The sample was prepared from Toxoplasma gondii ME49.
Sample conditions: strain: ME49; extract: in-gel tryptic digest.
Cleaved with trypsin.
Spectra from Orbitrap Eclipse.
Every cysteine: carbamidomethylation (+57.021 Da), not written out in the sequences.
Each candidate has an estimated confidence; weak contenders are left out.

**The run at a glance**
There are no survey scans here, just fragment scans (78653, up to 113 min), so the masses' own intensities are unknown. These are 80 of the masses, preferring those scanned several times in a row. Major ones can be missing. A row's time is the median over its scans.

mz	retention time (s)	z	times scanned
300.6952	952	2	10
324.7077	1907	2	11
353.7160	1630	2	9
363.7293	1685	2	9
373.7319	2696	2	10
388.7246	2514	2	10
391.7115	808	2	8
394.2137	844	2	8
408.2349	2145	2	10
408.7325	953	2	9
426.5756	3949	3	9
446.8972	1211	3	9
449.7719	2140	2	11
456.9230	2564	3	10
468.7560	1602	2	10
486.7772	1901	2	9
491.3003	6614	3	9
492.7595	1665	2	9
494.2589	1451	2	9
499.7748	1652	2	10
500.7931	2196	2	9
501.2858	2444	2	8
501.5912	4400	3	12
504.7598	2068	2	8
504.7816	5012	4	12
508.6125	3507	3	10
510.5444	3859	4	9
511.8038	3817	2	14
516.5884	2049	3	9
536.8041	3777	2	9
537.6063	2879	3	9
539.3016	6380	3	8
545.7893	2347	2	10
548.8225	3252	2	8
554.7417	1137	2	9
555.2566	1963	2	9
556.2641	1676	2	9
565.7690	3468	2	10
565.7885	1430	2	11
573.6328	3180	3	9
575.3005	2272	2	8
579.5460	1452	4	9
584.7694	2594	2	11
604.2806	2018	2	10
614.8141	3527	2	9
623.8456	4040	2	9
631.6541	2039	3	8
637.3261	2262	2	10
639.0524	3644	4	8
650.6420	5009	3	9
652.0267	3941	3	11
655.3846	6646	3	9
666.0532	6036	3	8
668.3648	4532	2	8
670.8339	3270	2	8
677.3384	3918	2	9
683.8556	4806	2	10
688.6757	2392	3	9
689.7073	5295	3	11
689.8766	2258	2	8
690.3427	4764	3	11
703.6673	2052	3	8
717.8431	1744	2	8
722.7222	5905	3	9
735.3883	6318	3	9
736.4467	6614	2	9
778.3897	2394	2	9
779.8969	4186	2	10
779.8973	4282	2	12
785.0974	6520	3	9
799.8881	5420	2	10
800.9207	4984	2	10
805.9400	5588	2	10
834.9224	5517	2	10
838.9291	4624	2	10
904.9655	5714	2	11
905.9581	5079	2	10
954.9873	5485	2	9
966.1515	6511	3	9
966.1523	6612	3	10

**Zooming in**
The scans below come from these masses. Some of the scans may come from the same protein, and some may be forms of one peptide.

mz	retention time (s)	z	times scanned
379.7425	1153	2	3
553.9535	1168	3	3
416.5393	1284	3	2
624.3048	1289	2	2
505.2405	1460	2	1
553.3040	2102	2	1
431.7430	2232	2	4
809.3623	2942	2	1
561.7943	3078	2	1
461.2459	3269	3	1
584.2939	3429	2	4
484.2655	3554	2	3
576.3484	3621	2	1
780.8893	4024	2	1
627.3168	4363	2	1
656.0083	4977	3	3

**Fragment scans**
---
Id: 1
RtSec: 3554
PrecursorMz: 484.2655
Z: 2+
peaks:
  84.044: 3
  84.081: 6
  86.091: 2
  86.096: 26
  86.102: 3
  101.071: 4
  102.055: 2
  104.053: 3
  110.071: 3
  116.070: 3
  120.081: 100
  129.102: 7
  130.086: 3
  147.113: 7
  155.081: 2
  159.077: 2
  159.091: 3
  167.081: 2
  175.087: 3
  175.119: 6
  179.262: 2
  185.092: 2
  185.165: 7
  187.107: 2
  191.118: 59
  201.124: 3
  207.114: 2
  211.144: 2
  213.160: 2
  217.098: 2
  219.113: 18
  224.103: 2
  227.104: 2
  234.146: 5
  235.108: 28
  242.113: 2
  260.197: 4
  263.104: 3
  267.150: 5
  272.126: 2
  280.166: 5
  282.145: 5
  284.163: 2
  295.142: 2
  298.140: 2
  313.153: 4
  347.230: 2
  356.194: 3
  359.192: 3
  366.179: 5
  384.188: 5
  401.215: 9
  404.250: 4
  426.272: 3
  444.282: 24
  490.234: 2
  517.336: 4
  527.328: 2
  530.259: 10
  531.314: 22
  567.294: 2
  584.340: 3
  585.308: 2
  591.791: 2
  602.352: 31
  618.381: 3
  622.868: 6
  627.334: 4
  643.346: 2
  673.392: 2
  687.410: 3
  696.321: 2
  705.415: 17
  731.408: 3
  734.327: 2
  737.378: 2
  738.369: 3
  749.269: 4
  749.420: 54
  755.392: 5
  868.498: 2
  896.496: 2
Marked peaks: 84.08 (K-NH3 immonium); 86.10 (L/I immonium); 120.08 (F immonium); 129.10 (y1-H2O); 130.09 (y1-NH3); 147.11 (y1); 159.08 (int. AS); 167.08 (int. SP-H2O); 185.09 (int. SP); 191.12 (a2); 201.12 (int. SL); 219.11 (b2); 260.20 (y2); 267.15 (int. FF-CO); 272.13 (int. SPS); 295.14 (int. FF); 347.23 (y3); 366.18 (b3); 426.27 (y4-H2O); 444.28 (y4); 531.31 (y5); 584.34 (y6-H2O); 602.35 (y6); 731.41 (y7-H2O); 749.42 (y7); 896.50 (y8)
Putative peptide: AFFASPSLK
Chance of being right: 99%
Could also be: none close
Protein: 6-phosphogluconate dehydrogenase, decarboxylating (TGME49_307850, S8EQR1)
Probably co-isolated: APETPEAILPEER (3+), giving 175.12 (y1); 298.14 (b3); 530.26 (y4); 643.35 (y5); 696.32 (b7)

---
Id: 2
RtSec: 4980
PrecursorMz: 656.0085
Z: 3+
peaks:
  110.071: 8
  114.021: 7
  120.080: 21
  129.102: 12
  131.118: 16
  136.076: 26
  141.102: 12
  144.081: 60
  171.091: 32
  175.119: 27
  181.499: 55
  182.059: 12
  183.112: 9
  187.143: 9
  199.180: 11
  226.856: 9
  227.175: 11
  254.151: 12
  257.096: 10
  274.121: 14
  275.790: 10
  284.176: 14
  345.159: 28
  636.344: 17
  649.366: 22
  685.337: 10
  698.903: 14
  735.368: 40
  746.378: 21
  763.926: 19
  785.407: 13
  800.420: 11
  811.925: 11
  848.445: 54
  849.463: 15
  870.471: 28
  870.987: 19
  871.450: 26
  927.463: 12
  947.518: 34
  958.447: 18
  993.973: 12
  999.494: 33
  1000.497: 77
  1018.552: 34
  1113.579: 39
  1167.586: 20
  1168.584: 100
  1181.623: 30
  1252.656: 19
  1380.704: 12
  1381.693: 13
Marked peaks: 136.08 (Y immonium); 175.12 (y1); 274.12 (b2); 345.16 (b3); 735.37 (y6); 746.38 (y13-NH3²⁺); 785.41 (b7); 848.45 (y7); 947.52 (y8); 1018.55 (y9); 1181.62 (y10); 1252.66 (y11); 1380.70 (y12)
Putative peptide: LCAIQQAYAVLSDETKR
Chance of being right: 99%
Could also be: none close
Protein: DnaJ domain-containing protein (TGME49_244350, S8F426)

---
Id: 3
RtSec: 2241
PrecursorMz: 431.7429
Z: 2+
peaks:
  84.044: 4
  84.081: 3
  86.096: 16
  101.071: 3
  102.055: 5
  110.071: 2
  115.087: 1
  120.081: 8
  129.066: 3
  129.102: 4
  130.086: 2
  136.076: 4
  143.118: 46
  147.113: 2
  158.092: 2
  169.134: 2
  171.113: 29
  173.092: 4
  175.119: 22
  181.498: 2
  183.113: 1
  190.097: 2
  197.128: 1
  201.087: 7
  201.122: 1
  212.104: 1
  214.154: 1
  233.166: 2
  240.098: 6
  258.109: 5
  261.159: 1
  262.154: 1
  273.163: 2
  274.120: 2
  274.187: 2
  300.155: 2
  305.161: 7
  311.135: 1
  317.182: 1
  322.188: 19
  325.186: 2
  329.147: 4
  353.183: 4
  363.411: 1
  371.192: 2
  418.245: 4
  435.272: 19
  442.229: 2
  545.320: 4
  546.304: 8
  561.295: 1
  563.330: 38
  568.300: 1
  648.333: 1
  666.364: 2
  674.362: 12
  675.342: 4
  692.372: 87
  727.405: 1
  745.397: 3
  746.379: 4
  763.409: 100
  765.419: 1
Marked peaks: 84.04 (E-H2O immonium); 86.10 (L/I immonium); 101.07 (Q immonium); 102.06 (E immonium); 120.08 (F immonium); 143.12 (a2); 158.09 (y1-NH3); 171.11 (b2); 173.09 (int. AE-CO); 175.12 (y1); 201.09 (int. AE); 233.17 (int. LF-CO); 240.10 (int. EQ-H2O); 258.11 (int. EQ); 261.16 (int. LF); 300.16 (b3); 305.16 (y2-NH3); 311.14 (int. AEQ-H2O); 322.19 (y2); 329.15 (int. AEQ); 353.18 (int. EQL-H2O); 371.19 (int. EQL); 418.25 (y3-NH3); 435.27 (y3); 442.23 (int. AEQL); 545.32 (y4-H2O); 546.30 (y4-NH3); 563.33 (y4); 674.36 (y5-H2O); 675.34 (y5-NH3); 692.37 (y5); 745.40 (y6-H2O); 746.38 (y6-NH3); 763.41 (y6)
Putative peptide: VAEQLFR
Chance of being right: 99%
Could also be: none close
Protein: Dense granule protein 2 (GRA2, P13404)

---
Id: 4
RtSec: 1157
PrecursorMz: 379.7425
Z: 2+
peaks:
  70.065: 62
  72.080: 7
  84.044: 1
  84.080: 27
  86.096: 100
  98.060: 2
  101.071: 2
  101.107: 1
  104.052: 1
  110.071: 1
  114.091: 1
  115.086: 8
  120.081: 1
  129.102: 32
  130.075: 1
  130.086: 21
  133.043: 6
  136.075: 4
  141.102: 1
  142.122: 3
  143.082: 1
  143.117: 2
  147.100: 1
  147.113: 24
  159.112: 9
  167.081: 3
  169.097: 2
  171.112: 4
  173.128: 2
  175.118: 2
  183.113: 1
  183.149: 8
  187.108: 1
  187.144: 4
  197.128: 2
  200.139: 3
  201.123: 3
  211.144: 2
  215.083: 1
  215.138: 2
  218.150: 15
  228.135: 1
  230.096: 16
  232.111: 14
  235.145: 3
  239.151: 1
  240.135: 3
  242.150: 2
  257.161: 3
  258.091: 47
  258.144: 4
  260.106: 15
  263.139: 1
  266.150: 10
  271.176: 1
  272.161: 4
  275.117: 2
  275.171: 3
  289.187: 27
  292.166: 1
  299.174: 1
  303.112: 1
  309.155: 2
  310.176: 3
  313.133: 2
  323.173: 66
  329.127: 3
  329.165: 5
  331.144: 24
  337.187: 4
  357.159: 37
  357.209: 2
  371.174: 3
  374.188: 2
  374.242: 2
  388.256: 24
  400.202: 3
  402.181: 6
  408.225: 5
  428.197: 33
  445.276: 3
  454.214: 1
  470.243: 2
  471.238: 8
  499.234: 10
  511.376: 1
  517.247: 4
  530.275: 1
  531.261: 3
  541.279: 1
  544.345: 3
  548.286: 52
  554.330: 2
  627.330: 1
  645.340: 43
Marked peaks: 72.08 (V immonium); 84.04 (Q-NH3 immonium); 84.08 (K-NH3 immonium); 86.10 (L/I immonium); 101.07 (Q immonium); 101.11 (K immonium); 129.10 (y1-H2O); 130.09 (y1-NH3); 147.11 (y1); 187.14 (a2); 197.13 (b2-H2O); 215.14 (b2); 257.16 (y2-H2O); 258.14 (y2-NH3); 275.17 (y2); 357.21 (y3-NH3); 374.24 (y3); 445.28 (y4); 544.35 (y5)
Putative peptide: ITVAVQK
Chance of being right: 70%
Could also be: none close
Protein: 6-phosphogluconate dehydrogenase, decarboxylating (TGME49_307850, S8EQR1), if the peptide is right

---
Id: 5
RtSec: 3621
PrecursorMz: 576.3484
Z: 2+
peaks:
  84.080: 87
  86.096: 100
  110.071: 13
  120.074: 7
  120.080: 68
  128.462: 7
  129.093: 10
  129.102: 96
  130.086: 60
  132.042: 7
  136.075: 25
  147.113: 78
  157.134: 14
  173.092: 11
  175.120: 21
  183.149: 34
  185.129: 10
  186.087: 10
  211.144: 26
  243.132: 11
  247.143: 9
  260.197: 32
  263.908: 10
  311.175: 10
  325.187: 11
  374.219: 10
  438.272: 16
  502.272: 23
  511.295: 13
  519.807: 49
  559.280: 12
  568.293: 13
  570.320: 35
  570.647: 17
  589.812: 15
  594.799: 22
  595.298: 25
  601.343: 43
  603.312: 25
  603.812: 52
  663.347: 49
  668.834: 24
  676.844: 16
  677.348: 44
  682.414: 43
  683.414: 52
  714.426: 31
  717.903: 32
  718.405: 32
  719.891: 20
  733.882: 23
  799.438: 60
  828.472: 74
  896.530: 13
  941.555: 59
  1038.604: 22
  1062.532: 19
Marked peaks: 86.10 (L/I immonium); 175.12 (y1); 183.15 (a2); 211.14 (b2); 325.19 (int. PLN); 374.22 (y3); 438.27 (b4); 502.27 (y4); 511.30 (y9-NH3²⁺); 519.81 (y9²⁺); 601.34 (y5); 714.43 (y6); 828.47 (y7); 941.56 (y8); 1038.60 (y9)
Putative peptide: LPLNLVQAQR
Chance of being right: 99%
Could also be: none close
Protein: 6-phosphogluconate dehydrogenase, decarboxylating (TGME49_307850, S8EQR1)

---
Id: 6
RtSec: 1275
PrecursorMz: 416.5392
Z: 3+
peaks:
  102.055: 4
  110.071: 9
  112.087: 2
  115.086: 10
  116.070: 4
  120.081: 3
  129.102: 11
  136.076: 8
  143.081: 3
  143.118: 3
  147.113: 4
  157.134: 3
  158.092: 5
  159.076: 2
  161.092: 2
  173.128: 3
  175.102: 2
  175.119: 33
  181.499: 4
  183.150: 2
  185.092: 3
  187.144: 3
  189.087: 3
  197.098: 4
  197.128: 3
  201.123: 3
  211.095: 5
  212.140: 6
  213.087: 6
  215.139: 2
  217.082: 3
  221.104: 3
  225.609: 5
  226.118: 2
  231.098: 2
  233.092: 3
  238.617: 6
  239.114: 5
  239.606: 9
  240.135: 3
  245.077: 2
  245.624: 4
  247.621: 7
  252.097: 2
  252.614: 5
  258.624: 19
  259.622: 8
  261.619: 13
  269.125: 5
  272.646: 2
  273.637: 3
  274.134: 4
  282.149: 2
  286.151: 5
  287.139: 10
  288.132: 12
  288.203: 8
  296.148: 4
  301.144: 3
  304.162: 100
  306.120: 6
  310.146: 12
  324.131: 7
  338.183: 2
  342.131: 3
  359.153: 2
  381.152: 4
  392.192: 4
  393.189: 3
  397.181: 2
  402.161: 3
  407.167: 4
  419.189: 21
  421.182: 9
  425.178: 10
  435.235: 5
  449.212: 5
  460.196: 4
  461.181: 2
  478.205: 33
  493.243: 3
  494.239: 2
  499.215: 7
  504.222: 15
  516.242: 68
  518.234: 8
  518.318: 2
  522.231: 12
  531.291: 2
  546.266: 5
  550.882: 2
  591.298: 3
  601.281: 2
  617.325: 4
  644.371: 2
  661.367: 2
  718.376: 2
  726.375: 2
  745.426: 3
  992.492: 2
Marked peaks: 102.06 (E immonium); 110.07 (H immonium); 112.09 (R-NH3 immonium); 158.09 (y1-NH3); 159.08 (a2); 175.12 (y1); 185.09 (int. PD-CO); 213.09 (int. PD); 217.08 (int. DE-CO); 221.10 (int. HT-H2O); 239.11 (int. HT); 245.08 (int. DE); 252.61 (b5-H2O²⁺); 258.62 (y4²⁺); 261.62 (b5²⁺); 286.15 (y2-H2O); 304.16 (y2); 306.12 (b3-H2O); 310.15 (b6²⁺); 324.13 (b3); 342.13 (int. PDE); 397.18 (a4); 402.16 (y3-NH3); 407.17 (b4-H2O); 419.19 (y3); 425.18 (b4); 494.24 (a5); 499.22 (y4-NH3); 504.22 (b5-H2O); 516.24 (y4); 522.23 (b5); 726.38 (y6)
Putative peptide: GEHTPPLPDER
Chance of being right: 99%
Could also be: none close
Protein: Dense granule protein 2 (GRA2, P13404)

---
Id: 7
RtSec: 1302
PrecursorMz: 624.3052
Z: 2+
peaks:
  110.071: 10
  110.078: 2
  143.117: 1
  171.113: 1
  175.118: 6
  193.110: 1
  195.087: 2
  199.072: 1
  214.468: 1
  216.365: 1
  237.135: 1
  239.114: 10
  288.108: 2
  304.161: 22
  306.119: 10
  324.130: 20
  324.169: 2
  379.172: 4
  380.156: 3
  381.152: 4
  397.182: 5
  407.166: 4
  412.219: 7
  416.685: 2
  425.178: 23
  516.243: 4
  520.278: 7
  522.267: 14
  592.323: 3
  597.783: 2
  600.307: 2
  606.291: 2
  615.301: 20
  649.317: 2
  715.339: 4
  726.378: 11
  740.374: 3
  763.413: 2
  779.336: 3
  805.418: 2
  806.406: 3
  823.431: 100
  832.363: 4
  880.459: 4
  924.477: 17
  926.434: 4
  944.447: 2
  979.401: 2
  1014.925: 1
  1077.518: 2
The same neutral mass as scan 6, at another charge and at about the same time. Shared peaks include scan 6's b3, b4, y1, y2, y4 and y6.
Marked peaks: 110.07 (H immonium); 175.12 (y1); 239.11 (int. HT); 304.16 (y2); 306.12 (b3-H2O); 324.13 (b3); 397.18 (a4); 407.17 (b4-H2O); 412.22 (y7²⁺); 425.18 (b4); 516.24 (y4); 520.28 (int. PPLPD); 522.27 (y9-H2O²⁺); 615.30 (parent-H2O²⁺); 649.32 (int. PPLPDE); 726.38 (y6); 805.42 (y7-H2O); 806.41 (y7-NH3); 823.43 (y7); 924.48 (y8); 926.43 (b9-H2O); 944.45 (b9)
Putative peptide: GEHTPPLPDER
Chance of being right: 99%
Could also be: none close
Protein: Dense granule protein 2 (GRA2, P13404)

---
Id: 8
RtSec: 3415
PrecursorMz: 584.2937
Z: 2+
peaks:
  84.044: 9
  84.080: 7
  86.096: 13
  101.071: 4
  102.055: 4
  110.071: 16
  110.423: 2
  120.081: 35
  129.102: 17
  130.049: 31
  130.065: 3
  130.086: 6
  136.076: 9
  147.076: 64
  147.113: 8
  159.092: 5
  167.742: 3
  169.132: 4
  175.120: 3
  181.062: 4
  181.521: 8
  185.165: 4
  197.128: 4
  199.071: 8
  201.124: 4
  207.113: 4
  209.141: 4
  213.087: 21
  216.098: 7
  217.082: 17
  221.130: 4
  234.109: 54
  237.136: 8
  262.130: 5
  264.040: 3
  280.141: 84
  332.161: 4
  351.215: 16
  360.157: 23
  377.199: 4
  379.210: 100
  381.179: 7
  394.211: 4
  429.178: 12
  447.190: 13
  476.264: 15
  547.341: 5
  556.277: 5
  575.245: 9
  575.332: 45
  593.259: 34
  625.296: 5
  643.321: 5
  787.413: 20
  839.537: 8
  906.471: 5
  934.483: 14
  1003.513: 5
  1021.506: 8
Marked peaks: 84.04 (Q-NH3 immonium); 101.07 (Q immonium); 110.07 (H immonium); 120.08 (F immonium); 130.05 (y1-NH3); 147.08 (y1); 169.13 (int. VP-CO); 197.13 (int. VP); 209.14 (int. HV-CO); 213.09 (int. PD); 216.10 (y2-H2O); 217.08 (y2-NH3); 234.11 (y2); 237.14 (int. HV); 262.13 (b3-H2O); 280.14 (b3); 351.22 (a4); 360.16 (int. PDF); 379.21 (b4); 381.18 (y3); 394.21 (b8²⁺); 447.19 (int. PDFS); 476.26 (b5); 547.34 (a6); 556.28 (int. PVPDF); 575.25 (y5-H2O); 575.33 (b6); 593.26 (y5); 787.41 (b8); 934.48 (b9); 1003.51 (b10-H2O); 1021.51 (b10)
Putative peptide: AAHVPVPDFSQ
Chance of being right: 99%
Could also be: none close
Protein: Dense granule protein 2 (GRA2, P13404)

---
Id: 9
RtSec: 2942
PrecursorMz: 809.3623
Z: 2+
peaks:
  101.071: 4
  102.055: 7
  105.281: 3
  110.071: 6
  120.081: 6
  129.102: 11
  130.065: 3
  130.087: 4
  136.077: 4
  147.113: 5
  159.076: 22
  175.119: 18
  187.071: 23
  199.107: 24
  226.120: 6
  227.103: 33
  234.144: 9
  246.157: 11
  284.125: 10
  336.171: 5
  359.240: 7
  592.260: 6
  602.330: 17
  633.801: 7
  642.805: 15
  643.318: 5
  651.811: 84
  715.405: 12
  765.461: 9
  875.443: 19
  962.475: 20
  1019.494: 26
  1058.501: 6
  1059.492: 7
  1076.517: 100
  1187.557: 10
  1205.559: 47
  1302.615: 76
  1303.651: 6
Marked peaks: 102.06 (E immonium); 159.08 (a2); 175.12 (y1); 187.07 (b2); 199.11 (int. EP-CO); 227.10 (int. EP); 246.16 (y2); 284.13 (int. PEG); 359.24 (y3); 602.33 (y5); 642.81 (y12-H2O²⁺); 651.81 (y12²⁺); 715.41 (y6); 875.44 (y7); 962.48 (y8); 1019.49 (y9); 1058.50 (y10-H2O); 1059.49 (y10-NH3); 1076.52 (y10); 1187.56 (y11-H2O); 1205.56 (y11); 1302.62 (y12)
Putative peptide: DAEPEGGSCLNEIAR
Chance of being right: 99%
Could also be: none close
Protein: DnaJ domain-containing protein (TGME49_244350, S8F426)

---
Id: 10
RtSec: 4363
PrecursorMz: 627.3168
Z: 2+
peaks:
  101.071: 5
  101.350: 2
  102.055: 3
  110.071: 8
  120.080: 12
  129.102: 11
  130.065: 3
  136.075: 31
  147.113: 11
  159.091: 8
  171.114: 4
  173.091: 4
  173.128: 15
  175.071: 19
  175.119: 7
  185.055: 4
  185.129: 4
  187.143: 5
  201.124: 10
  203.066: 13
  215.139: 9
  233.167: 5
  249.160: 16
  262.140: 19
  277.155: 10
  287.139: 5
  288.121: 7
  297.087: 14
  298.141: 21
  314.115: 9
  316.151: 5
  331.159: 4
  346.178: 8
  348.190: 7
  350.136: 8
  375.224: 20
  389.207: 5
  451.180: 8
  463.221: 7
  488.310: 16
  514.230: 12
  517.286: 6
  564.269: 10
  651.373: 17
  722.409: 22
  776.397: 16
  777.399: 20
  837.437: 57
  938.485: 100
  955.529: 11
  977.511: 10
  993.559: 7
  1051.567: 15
Marked peaks: 129.10 (y1-H2O); 136.08 (Y immonium); 147.11 (y1); 173.13 (int. SL-CO); 175.07 (a2); 185.06 (b2-H2O); 187.14 (int. LT-CO); 201.12 (int. SL); 203.07 (b2); 215.14 (int. LT); 249.16 (int. YL-CO); 262.14 (y2); 277.16 (int. YL); 288.12 (int. TDA); 298.14 (b3-H2O); 316.15 (b3); 348.19 (int. AYL); 350.14 (int. DAY); 375.22 (y3); 451.18 (int. TDAY); 463.22 (int. DAYL); 488.31 (y4); 517.29 (y9-H2O²⁺); 651.37 (y5); 722.41 (y6); 837.44 (y7); 938.49 (y8); 1051.57 (y9)
Putative peptide: DSLTDAYLLDK
Chance of being right: 99%
Could also be: none close
Protein: 6-phosphogluconate dehydrogenase, decarboxylating (TGME49_307850, S8EQR1)

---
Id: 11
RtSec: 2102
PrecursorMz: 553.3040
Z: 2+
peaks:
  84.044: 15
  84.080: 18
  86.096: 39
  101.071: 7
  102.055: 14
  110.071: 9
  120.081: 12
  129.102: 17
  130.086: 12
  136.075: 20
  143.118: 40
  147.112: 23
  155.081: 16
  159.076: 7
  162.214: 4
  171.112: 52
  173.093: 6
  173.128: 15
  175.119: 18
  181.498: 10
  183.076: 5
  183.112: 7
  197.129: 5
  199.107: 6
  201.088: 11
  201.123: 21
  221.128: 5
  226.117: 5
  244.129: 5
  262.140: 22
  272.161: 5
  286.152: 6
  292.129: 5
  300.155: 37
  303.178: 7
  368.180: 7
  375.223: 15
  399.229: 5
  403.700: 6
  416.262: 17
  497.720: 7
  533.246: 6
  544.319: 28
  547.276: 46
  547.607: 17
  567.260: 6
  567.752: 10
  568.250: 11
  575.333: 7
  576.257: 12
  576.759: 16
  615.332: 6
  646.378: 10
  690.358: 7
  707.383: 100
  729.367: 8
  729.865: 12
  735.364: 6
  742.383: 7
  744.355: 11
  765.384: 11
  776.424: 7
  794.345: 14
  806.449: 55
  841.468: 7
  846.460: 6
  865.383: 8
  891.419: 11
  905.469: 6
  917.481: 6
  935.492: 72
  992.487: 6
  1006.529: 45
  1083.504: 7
Marked peaks: 84.04 (E-H2O immonium); 86.10 (L/I immonium); 101.07 (Q immonium); 102.06 (E immonium); 136.08 (Y immonium); 143.12 (a2); 171.11 (b2); 173.09 (int. AE-CO); 175.12 (y1); 183.08 (int. AE-H2O); 201.09 (int. AE); 272.16 (a3); 286.15 (y2-NH3); 292.13 (int. YQ); 300.16 (b3); 303.18 (y2); 416.26 (y3); 544.32 (y4); 707.38 (y5); 806.45 (y6); 917.48 (y7-H2O); 935.49 (y7); 1006.53 (y8)
Putative peptide: VAEVYQIQR
Chance of being right: 99%
Could also be: none close
Protein: DnaJ domain-containing protein (TGME49_244350, S8F426)

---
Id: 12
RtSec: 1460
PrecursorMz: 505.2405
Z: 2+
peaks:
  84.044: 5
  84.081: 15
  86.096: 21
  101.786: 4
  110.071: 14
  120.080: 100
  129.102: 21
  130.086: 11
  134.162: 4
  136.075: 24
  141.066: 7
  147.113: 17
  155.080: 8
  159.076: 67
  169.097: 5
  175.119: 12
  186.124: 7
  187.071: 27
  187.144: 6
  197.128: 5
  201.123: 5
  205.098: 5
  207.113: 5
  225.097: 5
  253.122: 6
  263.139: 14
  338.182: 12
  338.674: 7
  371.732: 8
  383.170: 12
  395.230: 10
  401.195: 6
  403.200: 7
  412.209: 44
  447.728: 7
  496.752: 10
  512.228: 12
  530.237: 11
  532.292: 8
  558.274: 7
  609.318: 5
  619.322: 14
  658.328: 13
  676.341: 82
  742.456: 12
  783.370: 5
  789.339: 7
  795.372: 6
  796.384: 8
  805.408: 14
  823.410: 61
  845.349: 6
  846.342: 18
Marked peaks: 84.08 (K-NH3 immonium); 110.07 (H immonium); 120.08 (F immonium); 129.10 (y1-H2O); 130.09 (y1-NH3); 147.11 (y1); 159.08 (a2); 187.07 (b2); 205.10 (int. FG); 225.10 (int. SH); 338.67 (y6²⁺); 383.17 (int. GSHT); 395.23 (y3); 403.20 (y7-H2O²⁺); 412.21 (y7²⁺); 447.73 (y8²⁺); 532.29 (y4); 619.32 (y5); 658.33 (y6-H2O); 676.34 (y6); 805.41 (y7-H2O); 823.41 (y7); 845.35 (b8-H2O)
Putative peptide: DAFGSHTFK
Chance of being right: 99%
Could also be: none close
Protein: 6-phosphogluconate dehydrogenase, decarboxylating (TGME49_307850, S8EQR1)

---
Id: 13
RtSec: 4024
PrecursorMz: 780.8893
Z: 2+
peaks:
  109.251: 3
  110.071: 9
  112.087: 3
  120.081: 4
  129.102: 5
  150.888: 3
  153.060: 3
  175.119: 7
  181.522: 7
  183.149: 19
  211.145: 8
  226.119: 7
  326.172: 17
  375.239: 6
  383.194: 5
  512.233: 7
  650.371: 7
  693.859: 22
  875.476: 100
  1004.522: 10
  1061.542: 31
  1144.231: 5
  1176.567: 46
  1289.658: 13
Marked peaks: 112.09 (R-NH3 immonium); 120.08 (F immonium); 175.12 (y1); 183.15 (int. PL-CO); 211.15 (int. PL); 226.12 (int. PQ); 326.17 (int. PLD); 375.24 (y3); 383.19 (int. PLDG); 650.37 (y5); 693.86 (y12²⁺); 875.48 (y7); 1004.52 (y8); 1061.54 (y9); 1176.57 (y10); 1289.66 (y11)
Putative peptide: SSPLDGEPQFQSLR
Chance of being right: 99%
Could also be: none close
Protein: DnaJ domain-containing protein (TGME49_244350, S8F426)

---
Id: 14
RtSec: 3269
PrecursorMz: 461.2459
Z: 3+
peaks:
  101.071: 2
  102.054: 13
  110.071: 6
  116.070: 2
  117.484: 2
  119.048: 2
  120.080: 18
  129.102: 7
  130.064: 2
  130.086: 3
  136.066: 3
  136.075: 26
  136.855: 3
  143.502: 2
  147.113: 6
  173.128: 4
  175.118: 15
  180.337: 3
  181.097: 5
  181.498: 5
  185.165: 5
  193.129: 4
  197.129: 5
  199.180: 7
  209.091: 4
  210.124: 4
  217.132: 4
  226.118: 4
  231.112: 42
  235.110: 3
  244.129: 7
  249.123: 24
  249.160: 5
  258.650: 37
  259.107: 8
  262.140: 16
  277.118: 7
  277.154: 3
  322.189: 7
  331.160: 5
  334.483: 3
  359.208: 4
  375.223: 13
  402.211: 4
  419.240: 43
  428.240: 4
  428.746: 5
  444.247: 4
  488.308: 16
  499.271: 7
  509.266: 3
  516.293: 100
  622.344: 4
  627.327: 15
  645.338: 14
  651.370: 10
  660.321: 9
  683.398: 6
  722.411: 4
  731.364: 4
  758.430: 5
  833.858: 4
Compared with scan 10, the neutral mass is about 128.10 Da heavier. Recurring here: that scan's y1, y2, y3, y4, y5 and y6. Shifted by that mass: that scan's b2 to 331.16 (b3 here), b3 to 444.25 (b4 here).
Marked peaks: 129.10 (y1-H2O); 130.09 (y1-NH3); 136.08 (Y immonium); 147.11 (y1); 226.12 (b2-H2O); 244.13 (b2); 262.14 (y2); 331.16 (b3); 375.22 (y3); 444.25 (b4); 488.31 (y4); 651.37 (y5); 660.32 (b6); 722.41 (y6); 731.36 (b7)
Putative peptide: KDSLTDAYLLDK
Chance of being right: 99%
Could also be: none close
Protein: 6-phosphogluconate dehydrogenase, decarboxylating (TGME49_307850, S8EQR1)

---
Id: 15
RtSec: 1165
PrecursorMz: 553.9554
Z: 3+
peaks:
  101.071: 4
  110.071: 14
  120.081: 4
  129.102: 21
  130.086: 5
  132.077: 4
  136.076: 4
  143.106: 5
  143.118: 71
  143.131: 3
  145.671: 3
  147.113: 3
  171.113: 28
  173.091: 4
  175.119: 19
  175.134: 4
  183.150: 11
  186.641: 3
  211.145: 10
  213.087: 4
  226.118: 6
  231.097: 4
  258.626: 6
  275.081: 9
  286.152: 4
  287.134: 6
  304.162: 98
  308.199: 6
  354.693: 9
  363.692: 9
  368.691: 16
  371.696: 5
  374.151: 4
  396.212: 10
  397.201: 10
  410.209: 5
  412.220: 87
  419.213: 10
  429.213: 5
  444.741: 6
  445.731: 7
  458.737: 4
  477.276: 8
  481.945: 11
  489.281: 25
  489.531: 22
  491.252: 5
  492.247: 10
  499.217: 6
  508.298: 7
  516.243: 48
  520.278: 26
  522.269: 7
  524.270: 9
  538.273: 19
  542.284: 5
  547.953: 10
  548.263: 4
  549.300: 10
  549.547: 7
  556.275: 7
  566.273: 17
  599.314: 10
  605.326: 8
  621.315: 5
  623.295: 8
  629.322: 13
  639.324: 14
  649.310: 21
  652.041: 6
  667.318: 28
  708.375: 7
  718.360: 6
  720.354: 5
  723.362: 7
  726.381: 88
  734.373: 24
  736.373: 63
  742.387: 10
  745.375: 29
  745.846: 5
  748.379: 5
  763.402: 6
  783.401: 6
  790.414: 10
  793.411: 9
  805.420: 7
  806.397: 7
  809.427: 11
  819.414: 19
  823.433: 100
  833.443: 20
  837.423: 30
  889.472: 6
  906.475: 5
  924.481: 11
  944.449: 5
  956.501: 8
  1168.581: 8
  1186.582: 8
Relative to scan 7, the neutral mass is about 412.25 Da heavier. Recurring here: that scan's y1, y2, y4, y6, y7, y7²⁺ and y8. Shifted by that mass: that scan's b3 to 736.37 (b8 here), b4 to 837.42 (b9 here).
Marked peaks: 110.07 (H immonium); 143.12 (a2); 171.11 (b2); 175.12 (y1); 183.15 (int. PL-CO); 211.15 (int. PL); 213.09 (int. PD); 258.63 (y4²⁺); 286.15 (y2-H2O); 287.13 (y2-NH3); 304.16 (y2); 308.20 (int. PPL); 354.69 (y6-H2O²⁺); 363.69 (y6²⁺); 368.69 (b8²⁺); 410.21 (b9-H2O²⁺); 412.22 (y7²⁺); 419.21 (b9²⁺); 458.74 (b10-H2O²⁺); 499.22 (y4-NH3); 516.24 (y4); 520.28 (int. PPLPD); 522.27 (y9-H2O²⁺); 547.95 (parent-H2O³⁺); 599.31 (b7); 629.32 (y5); 708.38 (y6-H2O); 718.36 (b8-H2O); 726.38 (y6); 734.37 (b15-H2O²⁺); 736.37 (b8); 745.38 (y14²⁺); 805.42 (y7-H2O); 806.40 (y7-NH3); 809.43 (a9); 819.41 (b9-H2O); 823.43 (y7); 837.42 (b9); 906.48 (y8-H2O); 924.48 (y8)
Putative peptide: AVGGKGEHTPPLPDER
Chance of being right: 99%
Could also be: none close
Protein: Dense granule protein 2 (GRA2, P13404)

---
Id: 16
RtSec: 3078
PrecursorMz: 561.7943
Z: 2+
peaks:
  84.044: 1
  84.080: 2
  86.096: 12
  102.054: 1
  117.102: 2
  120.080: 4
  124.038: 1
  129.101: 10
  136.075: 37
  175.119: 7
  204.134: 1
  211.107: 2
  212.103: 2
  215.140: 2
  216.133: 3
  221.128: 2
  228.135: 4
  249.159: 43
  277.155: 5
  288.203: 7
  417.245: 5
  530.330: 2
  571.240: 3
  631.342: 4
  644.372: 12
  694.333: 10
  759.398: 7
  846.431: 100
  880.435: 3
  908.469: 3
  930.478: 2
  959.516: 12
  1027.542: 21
Marked peaks: 84.04 (E-H2O immonium); 86.10 (L/I immonium); 102.05 (E immonium); 136.08 (Y immonium); 175.12 (y1); 228.14 (int. NI); 249.16 (a2); 277.16 (b2); 288.20 (y2); 417.25 (y3); 530.33 (y4); 644.37 (y5); 759.40 (y6); 846.43 (y7); 959.52 (y8)
Putative peptide: YISDNIELR
Chance of being right: 99%
Could also be: none close
Protein: 6-phosphogluconate dehydrogenase, decarboxylating (TGME49_307850, S8EQR1)

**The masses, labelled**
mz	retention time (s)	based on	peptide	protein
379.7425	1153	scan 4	ITVAVQK (uncertain)	6-phosphogluconate dehydrogenase, decarboxylating (S8EQR1), if the peptide is right
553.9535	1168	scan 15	AVGGKGEHTPPLPDER	GRA2
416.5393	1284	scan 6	GEHTPPLPDER	GRA2
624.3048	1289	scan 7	GEHTPPLPDER	GRA2
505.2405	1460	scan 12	DAFGSHTFK	6-phosphogluconate dehydrogenase, decarboxylating (S8EQR1)
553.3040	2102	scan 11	VAEVYQIQR	DnaJ domain-containing protein (S8F426)
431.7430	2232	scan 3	VAEQLFR	GRA2
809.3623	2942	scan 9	DAEPEGGSCLNEIAR	DnaJ domain-containing protein (S8F426)
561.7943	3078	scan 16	YISDNIELR	6-phosphogluconate dehydrogenase, decarboxylating (S8EQR1)
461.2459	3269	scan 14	KDSLTDAYLLDK	6-phosphogluconate dehydrogenase, decarboxylating (S8EQR1)
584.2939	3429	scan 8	AAHVPVPDFSQ	GRA2
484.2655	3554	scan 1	AFFASPSLK	6-phosphogluconate dehydrogenase, decarboxylating (S8EQR1)
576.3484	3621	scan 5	LPLNLVQAQR	6-phosphogluconate dehydrogenase, decarboxylating (S8EQR1)
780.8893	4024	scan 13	SSPLDGEPQFQSLR	DnaJ domain-containing protein (S8F426)
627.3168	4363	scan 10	DSLTDAYLLDK	6-phosphogluconate dehydrogenase, decarboxylating (S8EQR1)
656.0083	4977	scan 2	LCAIQQAYAVLSDETKR	DnaJ domain-containing protein (S8F426)

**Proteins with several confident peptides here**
- Scans 1, 5, 10, 12, 14 and 16: 6 peptides of 6-phosphogluconate dehydrogenase, decarboxylating (TGME49_307850, S8EQR1). These scans cover residues 261-272, 308-316, 400-408 and 470-488 of its 505 residues. Scan 4 may belong here too.
- Scans 2, 9, 11 and 13: 4 peptides of DnaJ domain-containing protein (TGME49_244350, S8F426). These scans cover residues 13-27, 109-125, 144-152 and 320-333 of its 442 residues.
- Scans 3, 6, 7, 8 and 15: 4 peptides of Dense granule protein 2 (GRA2, P13404). These scans cover residues 48-63, 78-84 and 175-185 of its 185 residues.